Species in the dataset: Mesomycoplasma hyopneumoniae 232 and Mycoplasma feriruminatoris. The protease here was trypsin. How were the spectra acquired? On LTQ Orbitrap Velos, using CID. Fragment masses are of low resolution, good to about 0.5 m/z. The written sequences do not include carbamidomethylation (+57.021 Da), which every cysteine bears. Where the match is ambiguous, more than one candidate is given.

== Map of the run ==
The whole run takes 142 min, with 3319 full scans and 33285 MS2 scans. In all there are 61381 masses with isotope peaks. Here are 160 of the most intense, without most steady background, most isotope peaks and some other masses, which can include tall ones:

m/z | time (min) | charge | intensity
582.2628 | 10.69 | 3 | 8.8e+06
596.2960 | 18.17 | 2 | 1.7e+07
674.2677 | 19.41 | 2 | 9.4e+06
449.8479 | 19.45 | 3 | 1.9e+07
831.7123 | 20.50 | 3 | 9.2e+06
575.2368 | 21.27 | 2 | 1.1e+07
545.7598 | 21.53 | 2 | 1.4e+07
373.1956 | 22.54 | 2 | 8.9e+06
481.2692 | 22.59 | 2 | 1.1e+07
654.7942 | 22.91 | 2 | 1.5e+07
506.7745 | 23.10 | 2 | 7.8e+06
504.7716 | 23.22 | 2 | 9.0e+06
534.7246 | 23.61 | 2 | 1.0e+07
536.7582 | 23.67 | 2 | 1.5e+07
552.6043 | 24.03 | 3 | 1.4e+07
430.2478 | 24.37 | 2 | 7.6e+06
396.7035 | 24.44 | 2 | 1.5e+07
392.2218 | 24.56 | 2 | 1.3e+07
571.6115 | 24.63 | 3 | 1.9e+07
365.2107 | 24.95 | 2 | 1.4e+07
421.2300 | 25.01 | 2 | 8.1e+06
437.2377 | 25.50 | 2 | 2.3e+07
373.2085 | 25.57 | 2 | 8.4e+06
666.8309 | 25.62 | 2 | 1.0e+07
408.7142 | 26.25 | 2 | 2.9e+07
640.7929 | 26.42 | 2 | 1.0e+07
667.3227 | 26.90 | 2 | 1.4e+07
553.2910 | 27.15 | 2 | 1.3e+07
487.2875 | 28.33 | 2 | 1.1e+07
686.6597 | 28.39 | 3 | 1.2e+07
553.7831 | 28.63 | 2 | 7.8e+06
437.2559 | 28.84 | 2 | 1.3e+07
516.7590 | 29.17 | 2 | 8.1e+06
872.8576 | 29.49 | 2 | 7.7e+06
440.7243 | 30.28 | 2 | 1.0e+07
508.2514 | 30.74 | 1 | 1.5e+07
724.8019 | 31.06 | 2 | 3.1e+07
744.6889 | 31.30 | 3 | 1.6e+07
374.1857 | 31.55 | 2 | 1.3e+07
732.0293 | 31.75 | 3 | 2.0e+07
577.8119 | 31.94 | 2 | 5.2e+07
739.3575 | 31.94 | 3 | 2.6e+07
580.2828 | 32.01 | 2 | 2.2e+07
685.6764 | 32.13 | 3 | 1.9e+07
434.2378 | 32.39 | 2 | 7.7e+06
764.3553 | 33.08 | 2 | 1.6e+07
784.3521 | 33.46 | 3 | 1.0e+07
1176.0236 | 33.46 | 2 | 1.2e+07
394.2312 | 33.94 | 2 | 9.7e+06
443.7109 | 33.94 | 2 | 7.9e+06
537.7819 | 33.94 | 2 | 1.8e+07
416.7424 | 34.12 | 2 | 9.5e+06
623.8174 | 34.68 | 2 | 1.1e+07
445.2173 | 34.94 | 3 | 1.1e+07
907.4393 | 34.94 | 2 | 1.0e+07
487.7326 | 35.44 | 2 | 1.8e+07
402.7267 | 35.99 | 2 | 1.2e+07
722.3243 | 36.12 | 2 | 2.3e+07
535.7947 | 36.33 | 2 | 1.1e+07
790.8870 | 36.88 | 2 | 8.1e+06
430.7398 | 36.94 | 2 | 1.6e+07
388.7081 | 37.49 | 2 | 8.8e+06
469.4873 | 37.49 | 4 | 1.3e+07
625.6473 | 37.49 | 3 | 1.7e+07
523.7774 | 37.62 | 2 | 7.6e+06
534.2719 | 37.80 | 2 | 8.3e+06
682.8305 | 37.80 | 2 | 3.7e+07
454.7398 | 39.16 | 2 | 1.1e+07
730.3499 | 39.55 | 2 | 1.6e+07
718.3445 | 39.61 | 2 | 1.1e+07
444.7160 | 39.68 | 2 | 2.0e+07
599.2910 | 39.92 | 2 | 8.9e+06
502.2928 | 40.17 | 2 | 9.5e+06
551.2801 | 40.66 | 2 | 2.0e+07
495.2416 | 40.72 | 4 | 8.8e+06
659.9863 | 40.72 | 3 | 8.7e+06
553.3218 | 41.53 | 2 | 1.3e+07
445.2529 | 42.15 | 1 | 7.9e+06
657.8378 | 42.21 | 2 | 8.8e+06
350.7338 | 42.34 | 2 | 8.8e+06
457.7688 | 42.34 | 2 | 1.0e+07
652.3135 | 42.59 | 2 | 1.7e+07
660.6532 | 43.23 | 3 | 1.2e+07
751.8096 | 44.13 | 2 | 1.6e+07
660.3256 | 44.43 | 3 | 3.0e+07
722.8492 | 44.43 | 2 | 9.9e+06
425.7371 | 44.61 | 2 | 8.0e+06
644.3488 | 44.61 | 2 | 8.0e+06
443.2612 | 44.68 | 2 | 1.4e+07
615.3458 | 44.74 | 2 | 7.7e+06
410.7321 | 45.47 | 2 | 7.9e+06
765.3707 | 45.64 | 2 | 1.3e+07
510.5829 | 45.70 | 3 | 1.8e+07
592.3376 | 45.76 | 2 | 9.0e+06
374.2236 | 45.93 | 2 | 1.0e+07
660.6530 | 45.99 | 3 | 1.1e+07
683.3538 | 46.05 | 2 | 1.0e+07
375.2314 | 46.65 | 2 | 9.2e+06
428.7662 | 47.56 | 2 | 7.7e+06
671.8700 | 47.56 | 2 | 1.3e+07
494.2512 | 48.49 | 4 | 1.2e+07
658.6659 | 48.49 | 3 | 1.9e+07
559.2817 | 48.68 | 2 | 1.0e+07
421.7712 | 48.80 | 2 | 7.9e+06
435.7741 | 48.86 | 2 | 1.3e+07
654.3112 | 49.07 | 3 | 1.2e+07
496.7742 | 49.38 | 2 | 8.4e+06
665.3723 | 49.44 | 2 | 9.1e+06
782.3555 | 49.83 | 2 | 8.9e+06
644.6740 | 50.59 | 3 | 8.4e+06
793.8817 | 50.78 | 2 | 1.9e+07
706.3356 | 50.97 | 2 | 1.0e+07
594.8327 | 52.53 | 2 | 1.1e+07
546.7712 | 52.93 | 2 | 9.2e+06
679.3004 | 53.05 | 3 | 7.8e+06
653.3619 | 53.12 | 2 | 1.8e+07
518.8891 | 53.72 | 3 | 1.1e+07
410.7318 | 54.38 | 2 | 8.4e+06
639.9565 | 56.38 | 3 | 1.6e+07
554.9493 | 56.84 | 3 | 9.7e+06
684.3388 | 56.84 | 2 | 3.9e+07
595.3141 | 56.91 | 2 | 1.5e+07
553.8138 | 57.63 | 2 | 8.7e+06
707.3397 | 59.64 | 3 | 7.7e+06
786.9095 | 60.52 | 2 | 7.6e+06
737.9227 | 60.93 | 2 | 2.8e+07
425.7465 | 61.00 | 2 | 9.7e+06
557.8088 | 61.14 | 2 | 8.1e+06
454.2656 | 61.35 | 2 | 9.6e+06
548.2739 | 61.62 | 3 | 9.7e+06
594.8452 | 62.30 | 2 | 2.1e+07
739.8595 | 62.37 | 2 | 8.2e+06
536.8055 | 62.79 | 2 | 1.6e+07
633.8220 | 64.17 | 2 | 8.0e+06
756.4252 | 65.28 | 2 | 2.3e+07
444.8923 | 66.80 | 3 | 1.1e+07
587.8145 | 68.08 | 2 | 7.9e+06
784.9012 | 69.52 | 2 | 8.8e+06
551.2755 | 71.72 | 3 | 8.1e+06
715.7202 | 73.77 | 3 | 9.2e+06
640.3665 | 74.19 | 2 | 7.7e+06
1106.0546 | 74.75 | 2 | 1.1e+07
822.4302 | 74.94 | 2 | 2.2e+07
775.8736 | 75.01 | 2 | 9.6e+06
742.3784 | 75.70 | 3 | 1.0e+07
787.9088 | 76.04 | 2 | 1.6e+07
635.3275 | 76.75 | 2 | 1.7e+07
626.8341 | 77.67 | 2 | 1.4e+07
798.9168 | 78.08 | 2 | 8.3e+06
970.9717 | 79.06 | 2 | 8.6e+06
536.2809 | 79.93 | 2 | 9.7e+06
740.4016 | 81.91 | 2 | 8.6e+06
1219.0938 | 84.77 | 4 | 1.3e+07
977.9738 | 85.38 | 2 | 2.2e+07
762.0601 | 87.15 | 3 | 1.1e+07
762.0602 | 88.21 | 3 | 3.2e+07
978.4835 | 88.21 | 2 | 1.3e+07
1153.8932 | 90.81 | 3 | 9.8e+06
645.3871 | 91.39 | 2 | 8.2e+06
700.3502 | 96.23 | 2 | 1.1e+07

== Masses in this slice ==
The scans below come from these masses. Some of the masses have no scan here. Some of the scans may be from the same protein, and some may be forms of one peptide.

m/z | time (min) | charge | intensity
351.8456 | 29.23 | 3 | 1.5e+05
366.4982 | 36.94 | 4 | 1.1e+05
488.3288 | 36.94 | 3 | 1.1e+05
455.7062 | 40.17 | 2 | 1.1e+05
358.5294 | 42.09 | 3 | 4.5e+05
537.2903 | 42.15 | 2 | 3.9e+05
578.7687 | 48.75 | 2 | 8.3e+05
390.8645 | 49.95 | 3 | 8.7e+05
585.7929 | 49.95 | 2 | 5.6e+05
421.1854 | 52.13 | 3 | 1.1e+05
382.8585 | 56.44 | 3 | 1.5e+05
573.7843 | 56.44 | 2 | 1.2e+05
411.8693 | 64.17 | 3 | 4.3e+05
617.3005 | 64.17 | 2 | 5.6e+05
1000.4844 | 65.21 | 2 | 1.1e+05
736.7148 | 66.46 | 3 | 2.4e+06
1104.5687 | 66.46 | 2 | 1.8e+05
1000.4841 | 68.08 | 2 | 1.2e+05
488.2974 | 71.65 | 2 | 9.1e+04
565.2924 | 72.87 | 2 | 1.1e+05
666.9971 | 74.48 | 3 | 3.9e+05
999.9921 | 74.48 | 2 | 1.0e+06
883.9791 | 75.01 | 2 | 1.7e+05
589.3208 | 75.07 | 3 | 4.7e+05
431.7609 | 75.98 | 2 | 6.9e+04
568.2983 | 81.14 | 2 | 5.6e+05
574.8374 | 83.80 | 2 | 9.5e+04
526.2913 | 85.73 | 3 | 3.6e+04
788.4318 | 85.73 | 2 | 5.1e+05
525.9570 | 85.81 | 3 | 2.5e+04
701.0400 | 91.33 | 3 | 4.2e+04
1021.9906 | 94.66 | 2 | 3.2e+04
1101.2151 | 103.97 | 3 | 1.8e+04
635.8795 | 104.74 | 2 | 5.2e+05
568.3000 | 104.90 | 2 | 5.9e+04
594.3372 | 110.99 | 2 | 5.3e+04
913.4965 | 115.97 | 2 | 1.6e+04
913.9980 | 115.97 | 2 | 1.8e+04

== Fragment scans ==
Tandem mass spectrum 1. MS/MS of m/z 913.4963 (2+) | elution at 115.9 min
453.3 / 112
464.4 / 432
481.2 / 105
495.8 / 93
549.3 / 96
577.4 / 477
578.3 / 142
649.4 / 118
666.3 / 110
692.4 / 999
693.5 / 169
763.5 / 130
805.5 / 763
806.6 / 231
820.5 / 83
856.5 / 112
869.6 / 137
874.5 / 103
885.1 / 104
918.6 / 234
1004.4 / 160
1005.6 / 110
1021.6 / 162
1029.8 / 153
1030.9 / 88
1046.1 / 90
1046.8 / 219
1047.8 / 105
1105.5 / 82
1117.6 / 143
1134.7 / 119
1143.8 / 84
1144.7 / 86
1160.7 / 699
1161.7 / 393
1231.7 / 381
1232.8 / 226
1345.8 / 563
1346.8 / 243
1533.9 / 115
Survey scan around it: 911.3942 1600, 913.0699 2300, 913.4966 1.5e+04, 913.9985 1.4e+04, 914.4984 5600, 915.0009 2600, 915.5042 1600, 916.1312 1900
Assigned peaks:
y4: 464.4
y6: 692.4
y7: 805.5
y8: 918.6
y9: 1046.8
y10: 1160.7
y11: 1231.7
y12: 1345.8
y14^2: 820.5
b4: 481.2
b6: 666.3
b9: 1021.6
b10: 1134.7
y10-NH3: 1143.8
b6-NH3: 649.4
b7-NH3: 763.5
b9-NH3: 1004.4
b10-NH3: 1117.6
a4: 453.3
y5 or b5-H2O: 577.4
y6 iso1: 693.5
y7 iso1: 806.6
b9-NH3 iso1: 1005.6
y9 iso1: 1047.8
y10 iso1: 1161.7
y11 iso1: 1232.8
y12 iso1: 1346.8
Candidate: VSFFNANQIIDLGIFK [99%]

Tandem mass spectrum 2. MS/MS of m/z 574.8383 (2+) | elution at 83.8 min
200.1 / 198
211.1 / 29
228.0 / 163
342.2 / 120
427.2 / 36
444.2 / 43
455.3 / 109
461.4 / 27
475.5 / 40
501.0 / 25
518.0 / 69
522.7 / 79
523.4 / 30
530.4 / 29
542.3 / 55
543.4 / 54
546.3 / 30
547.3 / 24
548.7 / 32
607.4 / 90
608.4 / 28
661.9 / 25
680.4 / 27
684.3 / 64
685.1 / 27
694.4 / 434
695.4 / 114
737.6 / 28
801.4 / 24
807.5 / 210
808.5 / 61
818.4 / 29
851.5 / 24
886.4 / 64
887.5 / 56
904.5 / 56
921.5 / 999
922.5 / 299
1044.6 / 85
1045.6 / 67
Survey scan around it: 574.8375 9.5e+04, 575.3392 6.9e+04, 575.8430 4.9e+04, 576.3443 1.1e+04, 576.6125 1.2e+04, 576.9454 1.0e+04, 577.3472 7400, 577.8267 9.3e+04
Assigned peaks:
y4: 444.2
y5: 607.4
y6: 694.4
y7: 807.5
y8: 921.5
y8^2: 461.4
y9^2: 518.0
b2: 228.0
b3: 342.2
b4: 455.3
b5: 542.3
b7: 818.4
y8-NH3: 904.5
b2-NH3: 211.1
b7-NH3: 801.4
a2 or y2-H2O: 200.1
y5 iso1: 608.4
y6 iso1: 695.4
y7 iso1: 808.5
y8 iso1: 922.5
Candidate: NINISYLLAK [99%]

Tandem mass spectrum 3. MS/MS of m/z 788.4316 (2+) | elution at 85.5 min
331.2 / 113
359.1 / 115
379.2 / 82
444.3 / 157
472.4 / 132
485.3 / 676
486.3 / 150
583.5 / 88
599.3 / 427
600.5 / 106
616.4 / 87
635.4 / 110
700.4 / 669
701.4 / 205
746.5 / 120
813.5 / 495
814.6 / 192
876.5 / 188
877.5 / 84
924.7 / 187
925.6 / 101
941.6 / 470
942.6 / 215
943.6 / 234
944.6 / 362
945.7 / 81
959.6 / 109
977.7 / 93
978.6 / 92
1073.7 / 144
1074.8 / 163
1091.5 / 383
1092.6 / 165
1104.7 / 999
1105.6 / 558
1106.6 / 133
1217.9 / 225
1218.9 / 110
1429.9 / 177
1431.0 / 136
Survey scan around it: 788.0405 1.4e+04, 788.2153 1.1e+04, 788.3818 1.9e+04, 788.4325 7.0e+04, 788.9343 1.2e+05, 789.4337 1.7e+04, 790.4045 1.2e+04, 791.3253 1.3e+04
Assigned peaks:
y4: 485.3
y5: 599.3
y6: 700.4
y7: 813.5
y8: 941.6
y9: 1104.7
y10: 1217.9
b4: 359.1
b5: 472.4
b6: 635.4
b8: 876.5
b9: 977.7
b10: 1091.5
b13: 1429.9
b7-NH3: 746.5
b9-H2O: 959.6
b10-H2O: 1073.7
a4: 331.2
a5: 444.3
y4 iso1: 486.3
y5 iso1: 600.5
y6 iso1: 701.4
y7 iso1: 814.6
b8 iso1: 877.5
y8 iso1: 942.6
b10 iso1: 1092.6
y9 iso1: 1105.6
y10 iso1: 1218.9
b13 iso1: 1431.0
Candidate: MGGLIYQLTNPQIK [99%]

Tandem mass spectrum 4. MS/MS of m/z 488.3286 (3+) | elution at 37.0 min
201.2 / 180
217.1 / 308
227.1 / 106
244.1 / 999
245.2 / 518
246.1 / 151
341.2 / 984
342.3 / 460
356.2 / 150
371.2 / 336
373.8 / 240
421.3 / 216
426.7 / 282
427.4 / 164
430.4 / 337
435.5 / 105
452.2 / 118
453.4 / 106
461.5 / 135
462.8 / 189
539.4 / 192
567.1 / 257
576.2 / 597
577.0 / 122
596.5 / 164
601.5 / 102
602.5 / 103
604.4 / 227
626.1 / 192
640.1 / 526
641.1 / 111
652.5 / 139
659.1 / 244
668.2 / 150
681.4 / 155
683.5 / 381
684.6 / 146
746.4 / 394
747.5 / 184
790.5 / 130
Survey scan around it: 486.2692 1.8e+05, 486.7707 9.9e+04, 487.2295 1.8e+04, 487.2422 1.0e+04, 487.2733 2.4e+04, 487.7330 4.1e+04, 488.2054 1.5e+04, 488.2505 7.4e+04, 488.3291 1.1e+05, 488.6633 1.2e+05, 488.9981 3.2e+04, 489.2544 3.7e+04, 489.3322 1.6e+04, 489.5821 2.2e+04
Assigned peaks:
y4^2: 244.1
y6: 683.5
y8^2: 462.8
y10^2: 576.2
y11^2: 640.1
b5: 539.4
b6: 652.5
b12^2: 659.1
y3-H2O: 356.2
b8-H2O^2: 430.4
y6 iso1: 684.6
Candidate: AIKPELKPVIVKK [98%]

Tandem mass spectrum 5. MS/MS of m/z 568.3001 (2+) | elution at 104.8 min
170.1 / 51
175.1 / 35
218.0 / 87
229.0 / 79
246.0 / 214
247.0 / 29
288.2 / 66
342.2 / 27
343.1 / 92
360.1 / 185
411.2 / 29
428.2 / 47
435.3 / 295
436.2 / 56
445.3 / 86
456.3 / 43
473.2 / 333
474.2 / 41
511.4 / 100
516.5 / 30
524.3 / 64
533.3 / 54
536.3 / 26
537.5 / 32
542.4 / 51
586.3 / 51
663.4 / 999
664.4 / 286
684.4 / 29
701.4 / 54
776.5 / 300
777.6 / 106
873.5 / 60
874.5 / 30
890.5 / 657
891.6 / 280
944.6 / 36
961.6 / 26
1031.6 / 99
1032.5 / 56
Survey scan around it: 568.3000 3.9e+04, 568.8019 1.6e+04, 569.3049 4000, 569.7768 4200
Assigned peaks:
y1: 175.1
y2: 288.2
y3: 435.3
y5: 663.4
y6: 776.5
y7: 890.5
y8^2: 511.4
b2: 246.0
b3: 360.1
b4: 473.2
b5: 586.3
b6: 701.4
b8: 961.6
y4-NH3: 533.3
y7-NH3: 873.5
b2-NH3: 229.0
b3-H2O: 342.2
b3-NH3: 343.1
b4-NH3: 456.3
b6-NH3: 684.4
a2: 218.0
y3 iso1: 436.2
b4 iso1: 474.2
y5 iso1: 664.4
y6 iso1: 777.6
y7-NH3 iso1: 874.5
y7 iso1: 891.6
Candidate: NMNILDFLR [99%]

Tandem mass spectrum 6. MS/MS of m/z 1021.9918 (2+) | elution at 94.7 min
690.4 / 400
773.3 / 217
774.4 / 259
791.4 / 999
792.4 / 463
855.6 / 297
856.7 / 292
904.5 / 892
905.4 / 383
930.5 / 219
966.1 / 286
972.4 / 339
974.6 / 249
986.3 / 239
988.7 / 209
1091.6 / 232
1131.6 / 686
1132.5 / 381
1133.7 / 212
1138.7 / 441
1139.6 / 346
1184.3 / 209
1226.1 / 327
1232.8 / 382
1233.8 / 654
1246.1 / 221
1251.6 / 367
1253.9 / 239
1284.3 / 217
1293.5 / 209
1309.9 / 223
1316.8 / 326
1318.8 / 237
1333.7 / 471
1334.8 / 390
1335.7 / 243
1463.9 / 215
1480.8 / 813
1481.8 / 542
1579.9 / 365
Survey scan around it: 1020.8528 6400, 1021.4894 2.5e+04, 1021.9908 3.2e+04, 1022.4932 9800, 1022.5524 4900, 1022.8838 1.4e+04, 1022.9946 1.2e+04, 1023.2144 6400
Assigned peaks:
y6: 690.4
y7: 791.4
y8: 904.5
y10: 1131.6
y11: 1232.8
y12: 1333.7
y13: 1480.8
y14: 1579.9
b10: 1138.7
b11: 1251.6
y7-H2O: 773.3
y7-NH3: 774.4
y13-NH3: 1463.9
y7 iso1: 792.4
y8 iso1: 905.4
y10 iso1: 1132.5
b10 iso1: 1139.6
y12 iso1: 1334.8
y13 iso1: 1481.8
Candidate: DEAFVFTTNLLTDENGQK as its M+1 isotope [90%]

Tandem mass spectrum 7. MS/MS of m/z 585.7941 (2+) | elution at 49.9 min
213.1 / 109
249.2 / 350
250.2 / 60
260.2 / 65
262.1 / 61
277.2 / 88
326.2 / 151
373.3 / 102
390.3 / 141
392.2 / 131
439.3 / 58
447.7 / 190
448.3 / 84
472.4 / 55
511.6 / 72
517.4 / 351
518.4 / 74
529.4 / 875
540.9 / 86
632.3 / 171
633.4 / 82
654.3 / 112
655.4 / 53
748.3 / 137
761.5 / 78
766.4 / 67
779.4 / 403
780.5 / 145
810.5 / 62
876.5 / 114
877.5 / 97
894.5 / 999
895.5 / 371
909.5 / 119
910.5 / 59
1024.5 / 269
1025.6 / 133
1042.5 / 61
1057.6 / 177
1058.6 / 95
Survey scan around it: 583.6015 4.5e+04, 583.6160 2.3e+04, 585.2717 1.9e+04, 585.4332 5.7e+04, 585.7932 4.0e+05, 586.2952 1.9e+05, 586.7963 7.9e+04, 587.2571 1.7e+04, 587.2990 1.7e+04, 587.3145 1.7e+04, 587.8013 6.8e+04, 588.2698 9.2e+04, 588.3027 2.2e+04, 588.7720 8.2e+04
Assigned peaks:
y2: 262.1
y4: 517.4
y5: 632.3
y6: 779.4
y6^2: 390.3
y7: 894.5
y7^2: 447.7
y8: 1057.6
y8^2: 529.4
b2: 277.2
b3: 392.2
b5: 654.3
b6: 810.5
b7: 909.5
b8: 1024.5
y6-H2O: 761.5
y7-H2O: 876.5
b2-NH3: 260.2
a2: 249.2
y4 iso1: 518.4
y5 iso1: 633.4
b5 iso1: 655.4
y6 iso1: 780.5
y7 iso1: 895.5
b7 iso1: 910.5
b8 iso1: 1025.6
y8 iso1: 1058.6
Candidate: IYDFDRVDK [99%]

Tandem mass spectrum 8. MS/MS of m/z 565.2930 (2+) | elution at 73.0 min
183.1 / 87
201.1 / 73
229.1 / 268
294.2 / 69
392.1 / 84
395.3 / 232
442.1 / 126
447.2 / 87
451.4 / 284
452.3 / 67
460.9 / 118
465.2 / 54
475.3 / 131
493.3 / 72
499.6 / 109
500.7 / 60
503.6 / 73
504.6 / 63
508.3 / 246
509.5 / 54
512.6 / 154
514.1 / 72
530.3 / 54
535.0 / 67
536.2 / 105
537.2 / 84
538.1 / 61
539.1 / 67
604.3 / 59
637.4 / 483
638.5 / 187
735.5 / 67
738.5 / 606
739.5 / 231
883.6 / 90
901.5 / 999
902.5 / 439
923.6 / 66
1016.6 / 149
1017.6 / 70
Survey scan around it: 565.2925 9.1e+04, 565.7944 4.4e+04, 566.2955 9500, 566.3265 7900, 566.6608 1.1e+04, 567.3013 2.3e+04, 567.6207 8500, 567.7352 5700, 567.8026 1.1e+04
Assigned peaks:
y2: 294.2
y3: 395.3
y4: 508.3
y5: 637.4
y6: 738.5
y7: 901.5
y7^2: 451.4
y8: 1016.6
b2: 229.1
b3: 392.1
b4: 493.3
b6: 735.5
y7-H2O: 883.6
b4-H2O: 475.3
b5-H2O: 604.3
a2: 201.1
a4: 465.2
y5 iso1: 638.5
y6 iso1: 739.5
y7 iso1: 902.5
y8 iso1: 1017.6
Candidate: LDYTEITFK [99%]

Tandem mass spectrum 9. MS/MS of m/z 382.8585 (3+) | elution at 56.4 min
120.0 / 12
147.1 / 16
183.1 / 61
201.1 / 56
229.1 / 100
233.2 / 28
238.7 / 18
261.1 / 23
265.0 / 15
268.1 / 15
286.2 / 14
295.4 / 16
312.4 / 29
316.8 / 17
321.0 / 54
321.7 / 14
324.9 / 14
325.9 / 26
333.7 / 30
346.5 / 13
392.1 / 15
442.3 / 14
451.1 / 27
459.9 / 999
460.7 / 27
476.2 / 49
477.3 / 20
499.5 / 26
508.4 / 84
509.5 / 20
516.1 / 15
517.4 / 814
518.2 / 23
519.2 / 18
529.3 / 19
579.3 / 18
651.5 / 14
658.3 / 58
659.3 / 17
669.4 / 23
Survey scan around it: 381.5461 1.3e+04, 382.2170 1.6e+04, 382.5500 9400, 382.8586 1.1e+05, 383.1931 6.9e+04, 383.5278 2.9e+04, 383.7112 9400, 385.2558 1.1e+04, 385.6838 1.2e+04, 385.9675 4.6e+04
Assigned peaks:
y2: 261.1
y5: 658.3
y7^2: 459.9
y8^2: 517.4
b2: 229.1
y8-H2O^2: 508.4
a2: 201.1
y5 iso1: 659.3
Candidate: LDFIEHMNK [99%]

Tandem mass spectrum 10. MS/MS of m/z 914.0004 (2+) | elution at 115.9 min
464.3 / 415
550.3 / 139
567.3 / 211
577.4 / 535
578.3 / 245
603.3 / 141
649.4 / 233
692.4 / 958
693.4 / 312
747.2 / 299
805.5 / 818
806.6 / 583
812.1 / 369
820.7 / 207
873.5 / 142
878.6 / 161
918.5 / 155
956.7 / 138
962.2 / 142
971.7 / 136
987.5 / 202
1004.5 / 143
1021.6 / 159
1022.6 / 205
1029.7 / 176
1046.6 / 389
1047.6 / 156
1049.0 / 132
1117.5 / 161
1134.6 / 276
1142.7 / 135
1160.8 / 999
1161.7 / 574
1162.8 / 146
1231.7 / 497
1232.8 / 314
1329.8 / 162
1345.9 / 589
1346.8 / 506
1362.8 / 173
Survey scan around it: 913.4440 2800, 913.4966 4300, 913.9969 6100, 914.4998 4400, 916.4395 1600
Assigned peaks:
y4: 464.3
y5: 577.4
y6: 692.4
y7: 805.5
y8: 918.5
y9: 1046.6
y10: 1160.8
y11: 1231.7
y12: 1345.9
y13^2: 747.2
y14^2: 820.7
b9: 1021.6
b10: 1134.6
b12: 1362.8
y10-H2O: 1142.7
b6-NH3: 649.4
b9-NH3: 1004.5
a5: 567.3
y6 iso1: 693.4
y9 iso1: 1047.6
y10 iso1: 1161.7
y11 iso1: 1232.8
y12 iso1: 1346.8
Candidate: VSFFNANQIIDLGIFK as its M+1 isotope [99%]

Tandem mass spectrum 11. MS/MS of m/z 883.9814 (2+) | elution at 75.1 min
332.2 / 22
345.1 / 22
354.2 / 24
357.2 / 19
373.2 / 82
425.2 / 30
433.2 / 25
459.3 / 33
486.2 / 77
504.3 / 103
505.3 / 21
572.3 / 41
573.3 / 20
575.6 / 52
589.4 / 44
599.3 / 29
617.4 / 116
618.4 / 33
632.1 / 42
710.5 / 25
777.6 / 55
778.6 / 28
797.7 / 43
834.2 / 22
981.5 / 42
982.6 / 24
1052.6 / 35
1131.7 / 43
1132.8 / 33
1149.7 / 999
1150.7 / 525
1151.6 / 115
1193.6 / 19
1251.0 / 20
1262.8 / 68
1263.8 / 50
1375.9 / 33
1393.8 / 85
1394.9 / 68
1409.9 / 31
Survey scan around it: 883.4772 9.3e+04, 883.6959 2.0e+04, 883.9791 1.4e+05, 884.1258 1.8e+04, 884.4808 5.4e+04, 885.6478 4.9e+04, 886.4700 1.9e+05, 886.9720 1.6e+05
Assigned peaks:
y3: 373.2
y5: 573.3
y6: 710.5
y9: 981.5
y10: 1052.6
y11: 1149.7
y11^2: 575.6
y13: 1409.9
b4: 357.2
b5: 504.3
b6: 617.4
b12: 1193.6
b14: 1393.8
y11-H2O: 1131.7
b6-H2O: 599.3
b14-H2O: 1375.9
a6: 589.4
b5 iso1: 505.3
b6 iso1: 618.4
y9 iso1: 982.6
y11-H2O iso1: 1132.8
y11 iso1: 1150.7
b14 iso1: 1394.9
Candidate: GDLAFIPAGTIHSIPEK as its M+1 isotope [99%]

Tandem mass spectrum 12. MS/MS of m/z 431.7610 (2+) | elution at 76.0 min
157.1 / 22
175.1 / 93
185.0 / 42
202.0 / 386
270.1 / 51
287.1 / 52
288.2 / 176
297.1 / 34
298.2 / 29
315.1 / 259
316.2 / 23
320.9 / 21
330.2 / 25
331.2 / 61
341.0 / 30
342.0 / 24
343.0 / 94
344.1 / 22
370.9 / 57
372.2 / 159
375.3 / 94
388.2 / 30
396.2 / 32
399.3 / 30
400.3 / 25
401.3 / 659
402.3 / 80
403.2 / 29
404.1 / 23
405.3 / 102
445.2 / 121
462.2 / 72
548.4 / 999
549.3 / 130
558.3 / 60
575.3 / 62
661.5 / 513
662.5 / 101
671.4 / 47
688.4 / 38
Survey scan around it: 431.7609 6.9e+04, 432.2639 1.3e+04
Assigned peaks:
y1: 175.1
y2: 288.2
y3: 401.3
y4: 548.4
y5: 661.5
y5^2: 331.2
y6^2: 388.2
b2: 202.0
b3: 315.1
b4: 462.2
b5: 575.3
b6: 688.4
y1-H2O: 157.1
y2-H2O: 270.1
b2-NH3: 185.0
b3-H2O: 297.1
b4-NH3: 445.2
b5-NH3: 558.3
b6-NH3: 671.4
a3: 287.1
y3 iso1: 402.3
y4 iso1: 549.3
y5 iso1: 662.5
Candidate: SNLFLLR [99%]

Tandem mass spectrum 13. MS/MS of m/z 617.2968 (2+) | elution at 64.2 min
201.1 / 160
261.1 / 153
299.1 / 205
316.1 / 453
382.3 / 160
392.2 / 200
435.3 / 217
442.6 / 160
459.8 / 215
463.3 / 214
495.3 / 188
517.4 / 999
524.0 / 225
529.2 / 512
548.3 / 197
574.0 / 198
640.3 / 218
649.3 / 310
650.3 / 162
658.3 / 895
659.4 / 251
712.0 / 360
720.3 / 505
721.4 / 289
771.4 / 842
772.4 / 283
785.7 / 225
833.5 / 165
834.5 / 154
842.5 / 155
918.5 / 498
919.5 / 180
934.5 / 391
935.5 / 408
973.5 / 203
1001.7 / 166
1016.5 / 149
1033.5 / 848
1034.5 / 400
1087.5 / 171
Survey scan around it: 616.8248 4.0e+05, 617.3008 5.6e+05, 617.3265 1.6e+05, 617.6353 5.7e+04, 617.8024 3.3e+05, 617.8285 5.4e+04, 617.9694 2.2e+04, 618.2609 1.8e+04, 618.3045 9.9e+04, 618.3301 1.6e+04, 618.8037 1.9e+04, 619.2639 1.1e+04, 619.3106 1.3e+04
Compared with scan 9, this peptide measures about 87.03 Da heavier. Shared peaks include that scan's y2, y5, y7^2 and y8^2. Shifted by that mass: that scan's b2 to 316.1 (b3 here).
Assigned peaks:
y2: 261.1
y3: 392.2
y4: 529.2
y5: 658.3
y6: 771.4
y7: 918.5
y7^2: 459.8
y8: 1033.5
y8^2: 517.4
y9^2: 574.0
b2: 201.1
b3: 316.1
b4: 463.3
b7: 842.5
b8: 973.5
b9: 1087.5
y5-H2O: 640.3
y8-NH3: 1016.5
b3-NH3: 299.1
a4: 435.3
a5: 548.3
y5 iso1: 659.4
y6 iso1: 772.4
y7 iso1: 919.5
y8 iso1: 1034.5
Candidate: SLDFIEHMNK [90%]

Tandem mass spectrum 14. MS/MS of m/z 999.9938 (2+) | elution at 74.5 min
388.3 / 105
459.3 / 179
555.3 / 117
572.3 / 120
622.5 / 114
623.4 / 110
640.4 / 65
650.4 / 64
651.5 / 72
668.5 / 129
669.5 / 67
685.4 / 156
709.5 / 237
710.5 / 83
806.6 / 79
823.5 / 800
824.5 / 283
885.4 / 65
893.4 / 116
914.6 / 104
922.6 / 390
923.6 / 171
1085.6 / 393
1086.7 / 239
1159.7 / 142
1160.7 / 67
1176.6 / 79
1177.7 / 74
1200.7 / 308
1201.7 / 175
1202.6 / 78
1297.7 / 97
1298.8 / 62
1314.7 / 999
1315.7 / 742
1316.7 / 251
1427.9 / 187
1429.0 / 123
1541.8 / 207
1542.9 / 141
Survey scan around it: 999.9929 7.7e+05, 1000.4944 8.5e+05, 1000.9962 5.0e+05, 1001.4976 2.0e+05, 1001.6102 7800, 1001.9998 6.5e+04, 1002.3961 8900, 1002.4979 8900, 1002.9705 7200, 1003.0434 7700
Assigned peaks:
y3: 388.3
y4: 459.3
y5: 622.5
y6: 709.5
y7: 823.5
y8: 922.6
y9: 1085.6
y10: 1200.7
y11: 1314.7
y12: 1427.9
y13: 1541.8
y15^2: 893.4
b5: 572.3
b6: 685.4
b8: 914.6
b10: 1176.6
y7-NH3: 806.6
y11-NH3: 1297.7
b5-NH3: 555.3
b6-NH3: 668.5
b10-NH3: 1159.7
b6-NH3 iso1: 669.5
y6 iso1: 710.5
y7 iso1: 824.5
y8 iso1: 923.6
y9 iso1: 1086.7
b10-NH3 iso1: 1160.7
b10 iso1: 1177.7
y10 iso1: 1201.7
y11-NH3 iso1: 1298.8
y11 iso1: 1315.7
y12 iso1: 1429.0
y13 iso1: 1542.9
Candidate: ITNENINDYVNSYALQK [99%]

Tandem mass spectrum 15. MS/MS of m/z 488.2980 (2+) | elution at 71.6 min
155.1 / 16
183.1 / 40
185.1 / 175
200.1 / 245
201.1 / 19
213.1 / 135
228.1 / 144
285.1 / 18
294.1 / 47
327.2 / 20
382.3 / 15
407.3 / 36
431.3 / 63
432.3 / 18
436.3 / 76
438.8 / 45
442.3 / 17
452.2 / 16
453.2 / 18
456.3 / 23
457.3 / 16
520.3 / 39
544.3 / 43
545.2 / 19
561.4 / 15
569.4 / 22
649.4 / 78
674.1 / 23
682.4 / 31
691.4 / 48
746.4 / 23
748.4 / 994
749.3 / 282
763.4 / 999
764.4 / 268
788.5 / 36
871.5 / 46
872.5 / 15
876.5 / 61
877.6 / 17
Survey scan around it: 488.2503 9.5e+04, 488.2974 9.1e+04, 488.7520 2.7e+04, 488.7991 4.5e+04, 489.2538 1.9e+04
Assigned peaks:
y2: 294.1
y3: 407.3
y4: 520.3
y5: 649.4
y6: 763.4
y7: 876.5
y7^2: 438.8
b2: 213.1
b3: 327.2
b4: 456.3
b5: 569.4
b6: 682.4
y6-NH3: 746.4
a2: 185.1
y6 iso1: 764.4
y7 iso1: 877.6
Candidate: VINELIFK [99%]

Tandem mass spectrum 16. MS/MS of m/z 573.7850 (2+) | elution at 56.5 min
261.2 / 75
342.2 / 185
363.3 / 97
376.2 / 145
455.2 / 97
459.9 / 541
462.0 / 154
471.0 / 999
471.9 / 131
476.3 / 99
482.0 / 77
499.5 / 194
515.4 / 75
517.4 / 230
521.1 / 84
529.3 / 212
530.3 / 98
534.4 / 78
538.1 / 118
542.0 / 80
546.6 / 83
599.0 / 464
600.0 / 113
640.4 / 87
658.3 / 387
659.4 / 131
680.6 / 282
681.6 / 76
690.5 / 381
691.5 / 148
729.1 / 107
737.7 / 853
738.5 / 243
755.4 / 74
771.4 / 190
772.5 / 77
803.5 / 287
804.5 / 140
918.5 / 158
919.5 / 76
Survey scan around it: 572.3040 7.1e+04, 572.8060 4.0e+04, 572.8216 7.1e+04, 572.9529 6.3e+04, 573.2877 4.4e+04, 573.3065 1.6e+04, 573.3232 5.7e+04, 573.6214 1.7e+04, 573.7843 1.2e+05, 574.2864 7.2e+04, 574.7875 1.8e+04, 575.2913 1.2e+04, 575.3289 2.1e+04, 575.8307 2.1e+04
The same neutral mass as scan 9, at another charge and at about the same time. Recurring here: scan 9's y2, y5, y7^2 and y8^2.
Assigned peaks:
y2: 261.2
y4: 529.3
y5: 658.3
y6: 771.4
y7: 918.5
y7^2: 459.9
y8^2: 517.4
b3: 376.2
b6: 755.4
y5-H2O: 640.4
y4 iso1: 530.3
y5 iso1: 659.4
y6 iso1: 772.5
y7 iso1: 919.5
Candidate: LDFIEHMNK [99%]

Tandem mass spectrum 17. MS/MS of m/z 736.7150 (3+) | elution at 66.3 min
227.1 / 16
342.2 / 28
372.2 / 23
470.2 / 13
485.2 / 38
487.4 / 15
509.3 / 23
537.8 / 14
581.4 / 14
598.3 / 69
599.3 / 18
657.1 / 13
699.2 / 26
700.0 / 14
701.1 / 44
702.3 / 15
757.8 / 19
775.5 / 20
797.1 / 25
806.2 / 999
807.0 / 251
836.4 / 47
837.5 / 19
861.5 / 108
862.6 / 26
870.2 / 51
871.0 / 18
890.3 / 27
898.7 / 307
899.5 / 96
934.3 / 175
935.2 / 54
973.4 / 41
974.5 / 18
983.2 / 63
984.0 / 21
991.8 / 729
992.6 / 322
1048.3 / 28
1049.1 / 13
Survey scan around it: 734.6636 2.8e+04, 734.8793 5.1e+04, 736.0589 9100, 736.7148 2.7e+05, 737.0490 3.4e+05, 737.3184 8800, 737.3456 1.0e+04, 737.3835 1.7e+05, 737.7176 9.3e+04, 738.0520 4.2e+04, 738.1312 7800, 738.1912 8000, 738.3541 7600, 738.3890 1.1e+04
Assigned peaks:
y4: 509.3
y7: 836.4
y8: 973.4
y12^2: 701.1
y14^2: 806.2
y15^2: 870.2
y16^2: 898.7
y17^2: 934.3
y18^2: 991.8
y19^2: 1048.3
y19^3: 699.2
b2: 227.1
b3: 342.2
b5: 470.2
b6: 598.3
y14-H2O^2: 797.1
b6 iso1: 599.3
y7 iso1: 837.5
y8 iso1: 974.5
Candidate: IIDAGQPLSLQVHPDDQYAK [99%]

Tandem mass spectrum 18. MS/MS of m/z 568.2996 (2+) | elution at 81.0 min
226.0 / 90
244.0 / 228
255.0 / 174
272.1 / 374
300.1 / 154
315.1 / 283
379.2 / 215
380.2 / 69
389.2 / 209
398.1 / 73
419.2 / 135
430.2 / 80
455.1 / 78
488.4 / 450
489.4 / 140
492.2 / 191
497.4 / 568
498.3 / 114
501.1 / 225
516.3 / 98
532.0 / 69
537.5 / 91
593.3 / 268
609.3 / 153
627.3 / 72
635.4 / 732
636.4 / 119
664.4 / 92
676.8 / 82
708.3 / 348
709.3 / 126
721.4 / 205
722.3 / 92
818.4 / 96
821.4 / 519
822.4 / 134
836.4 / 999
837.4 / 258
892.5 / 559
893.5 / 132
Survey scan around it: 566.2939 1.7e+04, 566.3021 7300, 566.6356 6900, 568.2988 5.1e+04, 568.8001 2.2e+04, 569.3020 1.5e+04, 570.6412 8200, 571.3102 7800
Assigned peaks:
y3: 389.2
y4: 488.4
y5: 635.4
y6: 821.4
y7: 892.5
b2: 244.0
b3: 315.1
b4: 501.1
b2-H2O: 226.0
y4 iso1: 489.4
y5 iso1: 636.4
y6 iso1: 822.4
y7 iso1: 893.5
Candidate: NEAWFVITR [99%]

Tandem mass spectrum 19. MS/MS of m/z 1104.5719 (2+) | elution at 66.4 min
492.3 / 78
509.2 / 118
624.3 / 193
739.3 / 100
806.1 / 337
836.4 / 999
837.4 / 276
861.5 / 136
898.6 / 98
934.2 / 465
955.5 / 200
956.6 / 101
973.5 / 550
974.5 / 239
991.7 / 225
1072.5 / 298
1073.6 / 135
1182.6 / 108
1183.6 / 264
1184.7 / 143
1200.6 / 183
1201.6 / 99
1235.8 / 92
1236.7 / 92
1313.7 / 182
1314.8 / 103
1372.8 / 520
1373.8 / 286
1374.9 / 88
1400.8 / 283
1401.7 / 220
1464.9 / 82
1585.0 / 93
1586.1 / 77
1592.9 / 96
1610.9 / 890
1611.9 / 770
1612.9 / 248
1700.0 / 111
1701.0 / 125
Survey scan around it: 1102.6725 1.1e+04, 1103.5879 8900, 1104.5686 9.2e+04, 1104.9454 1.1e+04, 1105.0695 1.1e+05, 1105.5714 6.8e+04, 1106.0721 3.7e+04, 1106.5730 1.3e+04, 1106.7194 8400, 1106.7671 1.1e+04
The same neutral mass as scan 17, at another charge and at about the same time. Recurring here: that scan's y4, y7, y8, y14^2, y16^2, y17^2 and y18^2.
Assigned peaks:
y4: 509.2
y5: 624.3
y6: 739.3
y7: 836.4
y8: 973.5
y9: 1072.5
y10: 1200.6
y11: 1313.7
y12: 1400.8
y14: 1610.9
y14^2: 806.1
y16^2: 898.6
y17^2: 934.2
y18^2: 991.7
b12: 1235.8
b13: 1372.8
b16: 1700.0
y4-NH3: 492.3
y8-H2O: 955.5
y10-H2O: 1182.6
y10-NH3: 1183.6
y14-H2O: 1592.9
y7 iso1: 837.4
y8-H2O iso1: 956.6
y8 iso1: 974.5
y9 iso1: 1073.6
y10-NH3 iso1: 1184.7
y10 iso1: 1201.6
y11 iso1: 1314.8
b13 iso1: 1373.8
y12 iso1: 1401.7
y14 iso1: 1611.9
b16 iso1: 1701.0
Candidate: IIDAGQPLSLQVHPDDQYAK [99%]

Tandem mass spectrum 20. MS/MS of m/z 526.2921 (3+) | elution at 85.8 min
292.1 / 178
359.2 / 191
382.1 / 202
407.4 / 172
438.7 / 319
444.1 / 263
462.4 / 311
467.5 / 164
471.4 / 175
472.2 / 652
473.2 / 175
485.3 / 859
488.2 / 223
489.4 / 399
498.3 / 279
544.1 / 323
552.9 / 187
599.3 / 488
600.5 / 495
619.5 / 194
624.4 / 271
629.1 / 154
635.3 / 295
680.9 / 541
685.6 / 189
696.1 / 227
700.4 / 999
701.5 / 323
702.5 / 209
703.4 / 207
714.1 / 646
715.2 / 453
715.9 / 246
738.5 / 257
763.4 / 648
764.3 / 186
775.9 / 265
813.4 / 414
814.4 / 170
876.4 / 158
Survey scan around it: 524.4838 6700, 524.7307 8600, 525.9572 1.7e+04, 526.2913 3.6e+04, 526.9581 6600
Assigned peaks:
y4: 485.3
y5: 599.3
y6: 700.4
y7: 813.4
y7^2: 407.4
y8^2: 471.4
y9^2: 552.9
b4: 359.2
b5: 472.2
b6: 635.3
b7: 763.4
b7^2: 382.1
b8: 876.4
b8^2: 438.7
b9^2: 489.4
y12-H2O^2: 685.6
b5 iso1: 473.2
y6 iso1: 701.5
b7 iso1: 764.3
y7 iso1: 814.4
Candidate: MGGLIYQLTNPQIK as its M+1 isotope [99%]

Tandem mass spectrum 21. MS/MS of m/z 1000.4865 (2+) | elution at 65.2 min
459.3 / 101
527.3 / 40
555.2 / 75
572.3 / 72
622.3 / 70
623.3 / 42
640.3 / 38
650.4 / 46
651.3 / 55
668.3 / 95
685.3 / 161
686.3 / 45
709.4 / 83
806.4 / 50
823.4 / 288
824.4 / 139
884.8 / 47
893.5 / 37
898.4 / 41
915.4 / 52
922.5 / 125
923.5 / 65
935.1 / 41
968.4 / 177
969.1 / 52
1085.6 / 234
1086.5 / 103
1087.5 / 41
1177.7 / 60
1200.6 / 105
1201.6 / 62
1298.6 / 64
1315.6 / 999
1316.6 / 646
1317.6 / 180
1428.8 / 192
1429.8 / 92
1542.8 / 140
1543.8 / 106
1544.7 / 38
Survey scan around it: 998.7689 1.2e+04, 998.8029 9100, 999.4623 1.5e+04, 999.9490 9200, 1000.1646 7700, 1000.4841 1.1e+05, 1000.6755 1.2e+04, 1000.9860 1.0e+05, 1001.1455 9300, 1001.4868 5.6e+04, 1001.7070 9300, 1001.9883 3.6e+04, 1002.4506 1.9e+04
Against scan 14, the neutral mass is about 0.99 Da heavier. The peaks in common include that scan's y4, y5, y6, y7, y8, y9, y10 and y15^2.
Assigned peaks:
y4: 459.3
y5: 622.3
y6: 709.4
y7: 823.4
y8: 922.5
y9: 1085.6
y10: 1200.6
y11: 1315.6
y12: 1428.8
y13: 1542.8
y15^2: 893.5
b5: 572.3
b6: 685.3
b8: 915.4
b10: 1177.7
y7-NH3: 806.4
y11-NH3: 1298.6
y16-H2O^2: 935.1
b5-NH3: 555.2
b6-NH3: 668.3
b8-NH3: 898.4
b6 iso1: 686.3
y7 iso1: 824.4
y8 iso1: 923.5
y9 iso1: 1086.5
y10 iso1: 1201.6
y11 iso1: 1316.6
y12 iso1: 1429.8
y13 iso1: 1543.8
Candidate: ITNENIN[Deamidated]DYVNSYALQK [95%]

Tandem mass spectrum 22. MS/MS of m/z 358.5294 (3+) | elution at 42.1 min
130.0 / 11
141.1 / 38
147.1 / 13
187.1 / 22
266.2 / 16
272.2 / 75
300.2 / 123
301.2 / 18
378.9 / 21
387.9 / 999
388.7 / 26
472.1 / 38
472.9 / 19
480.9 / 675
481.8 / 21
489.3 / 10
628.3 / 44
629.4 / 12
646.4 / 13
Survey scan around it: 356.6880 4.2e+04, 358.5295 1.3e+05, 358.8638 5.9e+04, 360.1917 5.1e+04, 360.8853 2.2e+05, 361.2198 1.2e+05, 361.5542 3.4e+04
Assigned peaks:
y5: 646.4
y7^2: 387.9
y8^2: 480.9
b2: 300.2
y5-H2O: 628.3
y7-H2O^2: 378.9
y5-H2O iso1: 629.4
Candidate: IWAGDRLDK [99%]

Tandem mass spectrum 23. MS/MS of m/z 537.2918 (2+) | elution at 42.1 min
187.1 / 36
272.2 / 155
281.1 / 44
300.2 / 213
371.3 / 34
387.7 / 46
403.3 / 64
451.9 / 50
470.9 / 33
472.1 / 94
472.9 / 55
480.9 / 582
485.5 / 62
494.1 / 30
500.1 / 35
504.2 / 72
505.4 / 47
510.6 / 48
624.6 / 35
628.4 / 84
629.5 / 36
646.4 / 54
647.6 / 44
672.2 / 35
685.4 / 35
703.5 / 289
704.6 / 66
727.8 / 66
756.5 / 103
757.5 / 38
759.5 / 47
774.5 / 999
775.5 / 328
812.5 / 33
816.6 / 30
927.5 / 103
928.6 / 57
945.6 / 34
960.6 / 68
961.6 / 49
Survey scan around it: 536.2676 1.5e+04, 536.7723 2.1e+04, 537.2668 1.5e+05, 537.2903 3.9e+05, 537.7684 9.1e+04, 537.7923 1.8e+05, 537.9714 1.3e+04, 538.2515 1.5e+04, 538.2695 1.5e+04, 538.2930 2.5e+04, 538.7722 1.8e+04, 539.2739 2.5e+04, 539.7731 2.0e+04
The same neutral mass as scan 22, in a different charge state and at about the same time. Recurring here: scan 22's b2, y5 and y8^2.
Assigned peaks:
y5: 646.4
y6: 703.5
y7: 774.5
y8: 960.6
y8^2: 480.9
b2: 300.2
b3: 371.3
b7: 812.5
b8: 927.5
y5-H2O: 628.4
y6-H2O: 685.4
y7-H2O: 756.5
a2: 272.2
y5-H2O iso1: 629.5
y6 iso1: 704.6
y7 iso1: 775.5
b8 iso1: 928.6
y8 iso1: 961.6
Candidate: IWAGDRLDK [99%]

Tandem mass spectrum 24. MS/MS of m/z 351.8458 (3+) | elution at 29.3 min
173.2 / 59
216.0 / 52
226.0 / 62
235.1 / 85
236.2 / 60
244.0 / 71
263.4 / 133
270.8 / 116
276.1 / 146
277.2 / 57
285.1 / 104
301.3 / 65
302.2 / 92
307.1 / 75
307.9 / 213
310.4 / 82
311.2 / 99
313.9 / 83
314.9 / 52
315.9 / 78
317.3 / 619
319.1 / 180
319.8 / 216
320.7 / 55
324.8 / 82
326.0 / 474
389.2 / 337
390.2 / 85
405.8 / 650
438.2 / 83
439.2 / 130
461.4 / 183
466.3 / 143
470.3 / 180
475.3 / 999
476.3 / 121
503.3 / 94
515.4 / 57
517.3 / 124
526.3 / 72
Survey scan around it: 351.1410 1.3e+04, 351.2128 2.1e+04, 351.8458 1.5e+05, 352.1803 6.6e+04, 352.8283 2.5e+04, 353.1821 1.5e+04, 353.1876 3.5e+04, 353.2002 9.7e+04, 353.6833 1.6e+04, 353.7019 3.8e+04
Assigned peaks:
y2: 276.1
y3: 389.2
y4: 526.3
y6^2: 405.8
y7^2: 470.3
b2: 244.0
b2-H2O: 226.0
a2: 216.0
y3 iso1: 390.2
Candidate: NEHFHLTR [98%]

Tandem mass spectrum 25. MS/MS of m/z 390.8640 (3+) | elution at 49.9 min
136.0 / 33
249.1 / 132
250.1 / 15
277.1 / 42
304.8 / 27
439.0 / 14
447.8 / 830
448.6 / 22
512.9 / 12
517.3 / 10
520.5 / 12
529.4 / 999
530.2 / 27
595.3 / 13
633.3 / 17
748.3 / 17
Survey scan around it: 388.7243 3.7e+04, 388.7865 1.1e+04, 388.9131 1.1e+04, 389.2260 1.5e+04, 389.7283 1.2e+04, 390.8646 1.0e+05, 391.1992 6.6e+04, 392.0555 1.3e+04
The same neutral mass as scan 7, at another charge and at about the same time. Shared peaks include scan 7's b2, y4, y7^2 and y8^2.
Assigned peaks:
y4: 517.3
y7^2: 447.8
y8^2: 529.4
b2: 277.1
a2: 249.1
immonium Y: 136.0
Candidate: IYDFDRVDK [99%]

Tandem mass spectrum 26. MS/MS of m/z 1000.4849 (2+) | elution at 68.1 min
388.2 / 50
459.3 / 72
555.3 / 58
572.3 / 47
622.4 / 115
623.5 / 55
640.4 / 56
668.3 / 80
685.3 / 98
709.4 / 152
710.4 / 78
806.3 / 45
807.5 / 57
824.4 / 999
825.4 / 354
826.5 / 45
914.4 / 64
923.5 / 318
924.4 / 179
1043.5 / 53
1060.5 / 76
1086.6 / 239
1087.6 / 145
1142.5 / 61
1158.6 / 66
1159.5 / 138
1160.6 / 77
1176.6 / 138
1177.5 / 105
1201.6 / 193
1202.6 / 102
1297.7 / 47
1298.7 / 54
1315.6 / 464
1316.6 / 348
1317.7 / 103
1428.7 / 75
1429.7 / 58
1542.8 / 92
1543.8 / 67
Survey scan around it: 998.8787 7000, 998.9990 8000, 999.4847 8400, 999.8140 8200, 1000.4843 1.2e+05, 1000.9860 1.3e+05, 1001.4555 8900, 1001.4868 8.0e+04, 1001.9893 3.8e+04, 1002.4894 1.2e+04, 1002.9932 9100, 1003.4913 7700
Same precursor as scan 21, but 3 min later. A modification may sit on another residue here, which would move the fragments between the two sites. The peaks in common include that scan's b5, b6, y4, y5, y6, y11, y12 and y13.
Assigned peaks:
y3: 388.2
y4: 459.3
y5: 622.4
y6: 709.4
y7: 824.4
y8: 923.5
y9: 1086.6
y10: 1201.6
y11: 1315.6
y12: 1428.7
y13: 1542.8
b5: 572.3
b6: 685.3
b8: 914.4
b10: 1176.6
y7-NH3: 807.5
y11-H2O: 1297.7
y11-NH3: 1298.7
b5-NH3: 555.3
b6-NH3: 668.3
b9-NH3: 1060.5
b10-H2O: 1158.6
b10-NH3: 1159.5
y5 iso1: 623.5
y6 iso1: 710.4
y7 iso1: 825.4
y8 iso1: 924.4
y9 iso1: 1087.6
b10-NH3 iso1: 1160.6
b10 iso1: 1177.5
y10 iso1: 1202.6
y11 iso1: 1316.6
y12 iso1: 1429.7
y13 iso1: 1543.8
Candidate: ITNENINDYVN[Deamidated]SYALQK [95%]

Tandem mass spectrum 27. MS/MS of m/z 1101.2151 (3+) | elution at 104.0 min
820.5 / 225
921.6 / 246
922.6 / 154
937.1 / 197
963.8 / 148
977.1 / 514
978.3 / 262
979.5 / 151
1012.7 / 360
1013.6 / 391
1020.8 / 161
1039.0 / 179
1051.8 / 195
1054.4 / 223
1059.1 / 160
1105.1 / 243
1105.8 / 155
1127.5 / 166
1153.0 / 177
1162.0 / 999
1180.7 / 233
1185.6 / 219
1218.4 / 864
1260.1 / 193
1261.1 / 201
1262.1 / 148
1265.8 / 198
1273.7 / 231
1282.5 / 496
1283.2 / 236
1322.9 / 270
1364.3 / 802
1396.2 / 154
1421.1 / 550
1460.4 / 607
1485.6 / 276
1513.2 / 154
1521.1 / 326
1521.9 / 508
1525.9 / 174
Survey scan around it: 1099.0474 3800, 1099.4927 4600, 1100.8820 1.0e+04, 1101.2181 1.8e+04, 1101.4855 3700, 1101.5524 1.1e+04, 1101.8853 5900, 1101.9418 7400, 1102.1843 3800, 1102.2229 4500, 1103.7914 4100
Assigned peaks:
y7: 820.5
y8: 921.6
y9: 1020.8
y11: 1265.8
y12: 1322.9
y18^2: 977.1
y19^2: 1012.7
y21^2: 1105.8
y22^2: 1162.0
y23^2: 1218.4
y24^2: 1282.5
y25^2: 1364.3
y26^2: 1421.1
y27^2: 1485.6
y28^2: 1521.1
b8: 979.5
b24-H2O^2: 1261.1
y8 iso1: 922.6
Candidate: FLAENYQIIGQ[Deamidated]AGGSDQWGNMVTGLDFIKK [45%] or FLAENYQIIGQAGGSDQ[Deamidated]WGNMVTGLDFIKK [15%] or FLAENYQIIGQAGGSDQWGN[Deamidated]MVTGLDFIKK [5%] or FLAENYQ[Deamidated]IIGQAGGSDQWGNMVTGLDFIKK [5%]

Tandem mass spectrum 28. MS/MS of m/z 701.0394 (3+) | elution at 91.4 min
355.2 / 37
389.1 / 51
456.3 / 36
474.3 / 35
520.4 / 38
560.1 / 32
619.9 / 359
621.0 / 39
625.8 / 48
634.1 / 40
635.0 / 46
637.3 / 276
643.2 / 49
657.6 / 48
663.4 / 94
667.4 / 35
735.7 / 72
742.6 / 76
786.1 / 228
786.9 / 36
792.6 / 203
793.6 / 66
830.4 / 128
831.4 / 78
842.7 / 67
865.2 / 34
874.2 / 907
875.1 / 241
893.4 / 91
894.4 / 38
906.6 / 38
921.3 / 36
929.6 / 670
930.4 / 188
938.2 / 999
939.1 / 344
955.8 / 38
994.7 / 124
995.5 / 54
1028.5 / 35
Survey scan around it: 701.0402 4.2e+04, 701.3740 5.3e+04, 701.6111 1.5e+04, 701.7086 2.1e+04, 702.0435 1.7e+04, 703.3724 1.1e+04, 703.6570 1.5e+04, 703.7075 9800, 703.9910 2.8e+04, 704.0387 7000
Assigned peaks:
y4: 456.3
y7: 830.4
y8: 929.6
y9: 1028.5
y13^2: 735.7
y14^2: 792.6
y15^2: 874.2
y16^2: 938.2
y17^2: 994.7
y17^3: 663.4
b3: 355.2
y7 iso1: 831.4
y8 iso1: 930.4
Candidate: ILQYNLAQEVVFNIHGDK [99%]

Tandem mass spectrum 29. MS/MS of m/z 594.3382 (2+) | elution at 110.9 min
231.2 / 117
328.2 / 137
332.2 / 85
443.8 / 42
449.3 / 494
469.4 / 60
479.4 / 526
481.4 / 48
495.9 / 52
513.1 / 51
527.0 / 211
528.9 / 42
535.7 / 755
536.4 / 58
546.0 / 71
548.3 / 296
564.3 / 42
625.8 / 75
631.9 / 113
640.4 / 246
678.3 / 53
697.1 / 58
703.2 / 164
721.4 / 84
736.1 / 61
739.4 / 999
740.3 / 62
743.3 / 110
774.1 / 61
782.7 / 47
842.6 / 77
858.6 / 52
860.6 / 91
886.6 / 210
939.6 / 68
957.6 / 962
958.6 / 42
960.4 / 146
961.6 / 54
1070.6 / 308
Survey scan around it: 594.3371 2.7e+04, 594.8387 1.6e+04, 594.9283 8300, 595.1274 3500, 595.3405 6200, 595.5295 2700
Assigned peaks:
y2: 231.2
y4: 449.3
y5: 548.3
y8: 860.6
b3: 328.2
b6: 640.4
b7: 739.4
b8: 886.6
b9: 957.6
b10: 1070.6
y8-H2O: 842.6
b7-H2O: 721.4
b9-H2O: 939.6
a8: 858.6
b7 iso1: 740.3
Candidate: VLDPNTVFALV [99%]

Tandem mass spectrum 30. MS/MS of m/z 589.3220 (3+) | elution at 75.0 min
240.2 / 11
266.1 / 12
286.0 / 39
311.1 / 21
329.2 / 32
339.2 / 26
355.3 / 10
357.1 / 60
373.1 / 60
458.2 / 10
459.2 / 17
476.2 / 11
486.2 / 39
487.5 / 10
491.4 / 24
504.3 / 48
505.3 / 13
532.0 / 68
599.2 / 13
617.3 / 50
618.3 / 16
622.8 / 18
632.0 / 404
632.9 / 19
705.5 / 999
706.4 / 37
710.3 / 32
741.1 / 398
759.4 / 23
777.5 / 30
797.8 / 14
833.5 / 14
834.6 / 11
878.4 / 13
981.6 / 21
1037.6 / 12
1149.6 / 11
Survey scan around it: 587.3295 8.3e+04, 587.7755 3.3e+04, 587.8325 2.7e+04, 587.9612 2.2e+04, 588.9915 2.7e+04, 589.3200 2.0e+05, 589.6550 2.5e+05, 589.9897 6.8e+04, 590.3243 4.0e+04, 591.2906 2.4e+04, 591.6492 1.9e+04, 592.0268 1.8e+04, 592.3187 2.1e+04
Assigned peaks:
y3: 373.1
y6: 710.3
y9: 981.6
y9^2: 491.4
y12^2: 632.0
y13^2: 705.5
y14^2: 741.1
y15^3: 532.0
b3: 286.0
b4: 357.1
b5: 504.3
b6: 617.3
b4-H2O: 339.2
a4: 329.2
b5 iso1: 505.3
b6 iso1: 618.3
Candidate: GDLAFIPAGTIHSIPEK [99%]

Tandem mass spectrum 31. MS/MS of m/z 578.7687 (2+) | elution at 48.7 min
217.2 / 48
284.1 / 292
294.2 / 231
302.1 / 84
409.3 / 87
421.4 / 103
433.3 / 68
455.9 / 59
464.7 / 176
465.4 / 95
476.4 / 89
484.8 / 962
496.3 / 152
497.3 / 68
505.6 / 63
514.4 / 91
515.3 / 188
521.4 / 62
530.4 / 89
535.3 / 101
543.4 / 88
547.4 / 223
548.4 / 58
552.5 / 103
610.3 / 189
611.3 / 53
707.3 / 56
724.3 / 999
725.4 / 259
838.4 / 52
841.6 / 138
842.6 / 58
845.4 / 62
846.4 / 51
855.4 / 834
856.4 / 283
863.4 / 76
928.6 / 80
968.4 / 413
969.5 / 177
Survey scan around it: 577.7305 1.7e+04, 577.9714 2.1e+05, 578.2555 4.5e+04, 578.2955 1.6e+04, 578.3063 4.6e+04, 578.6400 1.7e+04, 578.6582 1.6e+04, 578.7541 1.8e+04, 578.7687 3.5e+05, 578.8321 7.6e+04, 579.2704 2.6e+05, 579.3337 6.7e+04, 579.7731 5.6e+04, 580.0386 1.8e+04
Assigned peaks:
y2: 294.2
y3: 409.3
y4: 496.3
y5: 610.3
y6: 724.3
y7: 855.4
y8: 968.4
y8^2: 484.8
y9^2: 535.3
b3: 302.1
b4: 433.3
b5: 547.4
b8: 863.4
y6-NH3: 707.3
y7-NH3: 838.4
b3-H2O: 284.1
b8-H2O: 845.4
y4 iso1: 497.3
b5 iso1: 548.4
y5 iso1: 611.3
y6 iso1: 725.4
y7 iso1: 856.4
y8 iso1: 969.5
Candidate: STLMNNSDFK [99%]

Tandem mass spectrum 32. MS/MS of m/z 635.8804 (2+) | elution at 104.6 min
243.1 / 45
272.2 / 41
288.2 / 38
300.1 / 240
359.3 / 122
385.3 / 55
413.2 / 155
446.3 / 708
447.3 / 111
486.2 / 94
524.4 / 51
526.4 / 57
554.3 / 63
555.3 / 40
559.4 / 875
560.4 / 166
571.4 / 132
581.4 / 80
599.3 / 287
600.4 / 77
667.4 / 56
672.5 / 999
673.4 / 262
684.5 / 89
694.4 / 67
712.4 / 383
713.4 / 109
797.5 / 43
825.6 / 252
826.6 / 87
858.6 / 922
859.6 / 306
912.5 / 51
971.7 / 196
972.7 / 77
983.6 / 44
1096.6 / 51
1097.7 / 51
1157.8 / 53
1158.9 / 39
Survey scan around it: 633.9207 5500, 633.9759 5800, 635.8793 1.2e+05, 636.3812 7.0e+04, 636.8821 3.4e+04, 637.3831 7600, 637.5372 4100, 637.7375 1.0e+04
Assigned peaks:
y2: 288.2
y3: 359.3
y4: 446.3
y5: 559.4
y6: 672.5
y7: 858.6
y8: 971.7
y8^2: 486.2
y10: 1157.8
b3: 300.1
b4: 413.2
b5: 599.3
b6: 712.4
b7: 825.6
b8: 912.5
b9: 983.6
b10: 1096.6
b5-H2O: 581.4
b6-H2O: 694.4
a3: 272.2
a4: 385.3
a5: 571.4
a6: 684.5
a7: 797.5
y4 iso1: 447.3
y5 iso1: 560.4
b5 iso1: 600.4
y6 iso1: 673.4
b6 iso1: 713.4
b7 iso1: 826.6
y7 iso1: 859.6
y8 iso1: 972.7
y10 iso1: 1158.9
Candidate: IGELWLISAIR [99%]

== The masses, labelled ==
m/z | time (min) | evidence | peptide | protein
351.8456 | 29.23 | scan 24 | NEHFHLTR | pmi
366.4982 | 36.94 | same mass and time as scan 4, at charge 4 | AIKPELKPVIVKK | pmi
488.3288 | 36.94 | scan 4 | AIKPELKPVIVKK | pmi
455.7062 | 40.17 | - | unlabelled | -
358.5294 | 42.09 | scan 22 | IWAGDRLDK | pmi
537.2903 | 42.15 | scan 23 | IWAGDRLDK | pmi
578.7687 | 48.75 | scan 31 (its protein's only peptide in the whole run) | STLMNNSDFK | rpmI (rests on one peptide)
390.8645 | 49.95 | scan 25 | IYDFDRVDK | pmi
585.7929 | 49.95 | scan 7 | IYDFDRVDK | pmi
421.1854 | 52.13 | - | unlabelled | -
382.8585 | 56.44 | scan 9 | LDFIEHMNK | pmi
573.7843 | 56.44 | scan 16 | LDFIEHMNK | pmi
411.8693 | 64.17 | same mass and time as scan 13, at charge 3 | SLDFIEHMNK | pmi
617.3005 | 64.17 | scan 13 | SLDFIEHMNK | pmi
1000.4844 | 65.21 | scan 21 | ITNENIN[Deamidated]DYVNSYALQK | pmi
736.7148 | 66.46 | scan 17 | IIDAGQPLSLQVHPDDQYAK | pmi
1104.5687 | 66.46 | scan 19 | IIDAGQPLSLQVHPDDQYAK | pmi
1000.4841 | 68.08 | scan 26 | ITNENINDYVN[Deamidated]SYALQK | pmi
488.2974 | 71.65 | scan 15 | VINELIFK | tyrS
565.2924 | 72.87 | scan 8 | LDYTEITFK | tyrS
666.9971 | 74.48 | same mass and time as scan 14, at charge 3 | ITNENINDYVNSYALQK | pmi
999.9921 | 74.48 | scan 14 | ITNENINDYVNSYALQK | pmi
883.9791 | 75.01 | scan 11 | GDLAFIPAGTIHSIPEK as its M+1 isotope | pmi
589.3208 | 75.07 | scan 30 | GDLAFIPAGTIHSIPEK | pmi
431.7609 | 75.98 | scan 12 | SNLFLLR | tyrS
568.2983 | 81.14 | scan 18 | NEAWFVITR | pmi
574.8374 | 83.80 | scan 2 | NINISYLLAK | tyrS
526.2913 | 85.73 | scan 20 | MGGLIYQLTNPQIK as its M+1 isotope | pmi
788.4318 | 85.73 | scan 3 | MGGLIYQLTNPQIK | pmi
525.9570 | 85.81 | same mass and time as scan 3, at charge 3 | MGGLIYQLTNPQIK | pmi
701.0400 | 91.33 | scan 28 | ILQYNLAQEVVFNIHGDK | tyrS
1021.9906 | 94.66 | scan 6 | DEAFVFTTNLLTDENGQK as its M+1 isotope | tyrS
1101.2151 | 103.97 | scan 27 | FLAENYQIIGQ[Deamidated]AGGSDQWGNMVTGLDFIKK (only a guess) | tyrS, if the peptide is right
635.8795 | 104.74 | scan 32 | IGELWLISAIR | pmi
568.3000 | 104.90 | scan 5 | NMNILDFLR | tyrS
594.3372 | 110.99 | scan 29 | VLDPNTVFALV | -
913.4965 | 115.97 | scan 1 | VSFFNANQIIDLGIFK | tyrS
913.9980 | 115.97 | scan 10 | VSFFNANQIIDLGIFK as its M+1 isotope | tyrS

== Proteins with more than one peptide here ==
- Scans 1, 2, 5, 6, 8, 10, 12, 15 and 28: 8 peptides of Tyrosine--tRNA ligase (tyrS, Q601Y5, Mesomycoplasma hyopneumoniae). These scans cover residues 125-133, 138-147, 211-228, 275-282, 291-308, 324-332, 346-361 and 396-402 of its 414 residues. Scan 27 may belong here too.
- Scans 3, 4, 7, 9, 11, 13, 14, 16, 17, 18, 19, 20, 21, 22, 23, 24, 25, 26, 30 and 32: 12 peptides of Mannnose-6 phosphate isomerase (pmi, Q600G3, Mesomycoplasma hyopneumoniae). These scans cover residues 6-19, 22-30, 38-48, 85-104, 113-121, 132-175, 191-199, 214-226 and 238-245 of its 310 residues.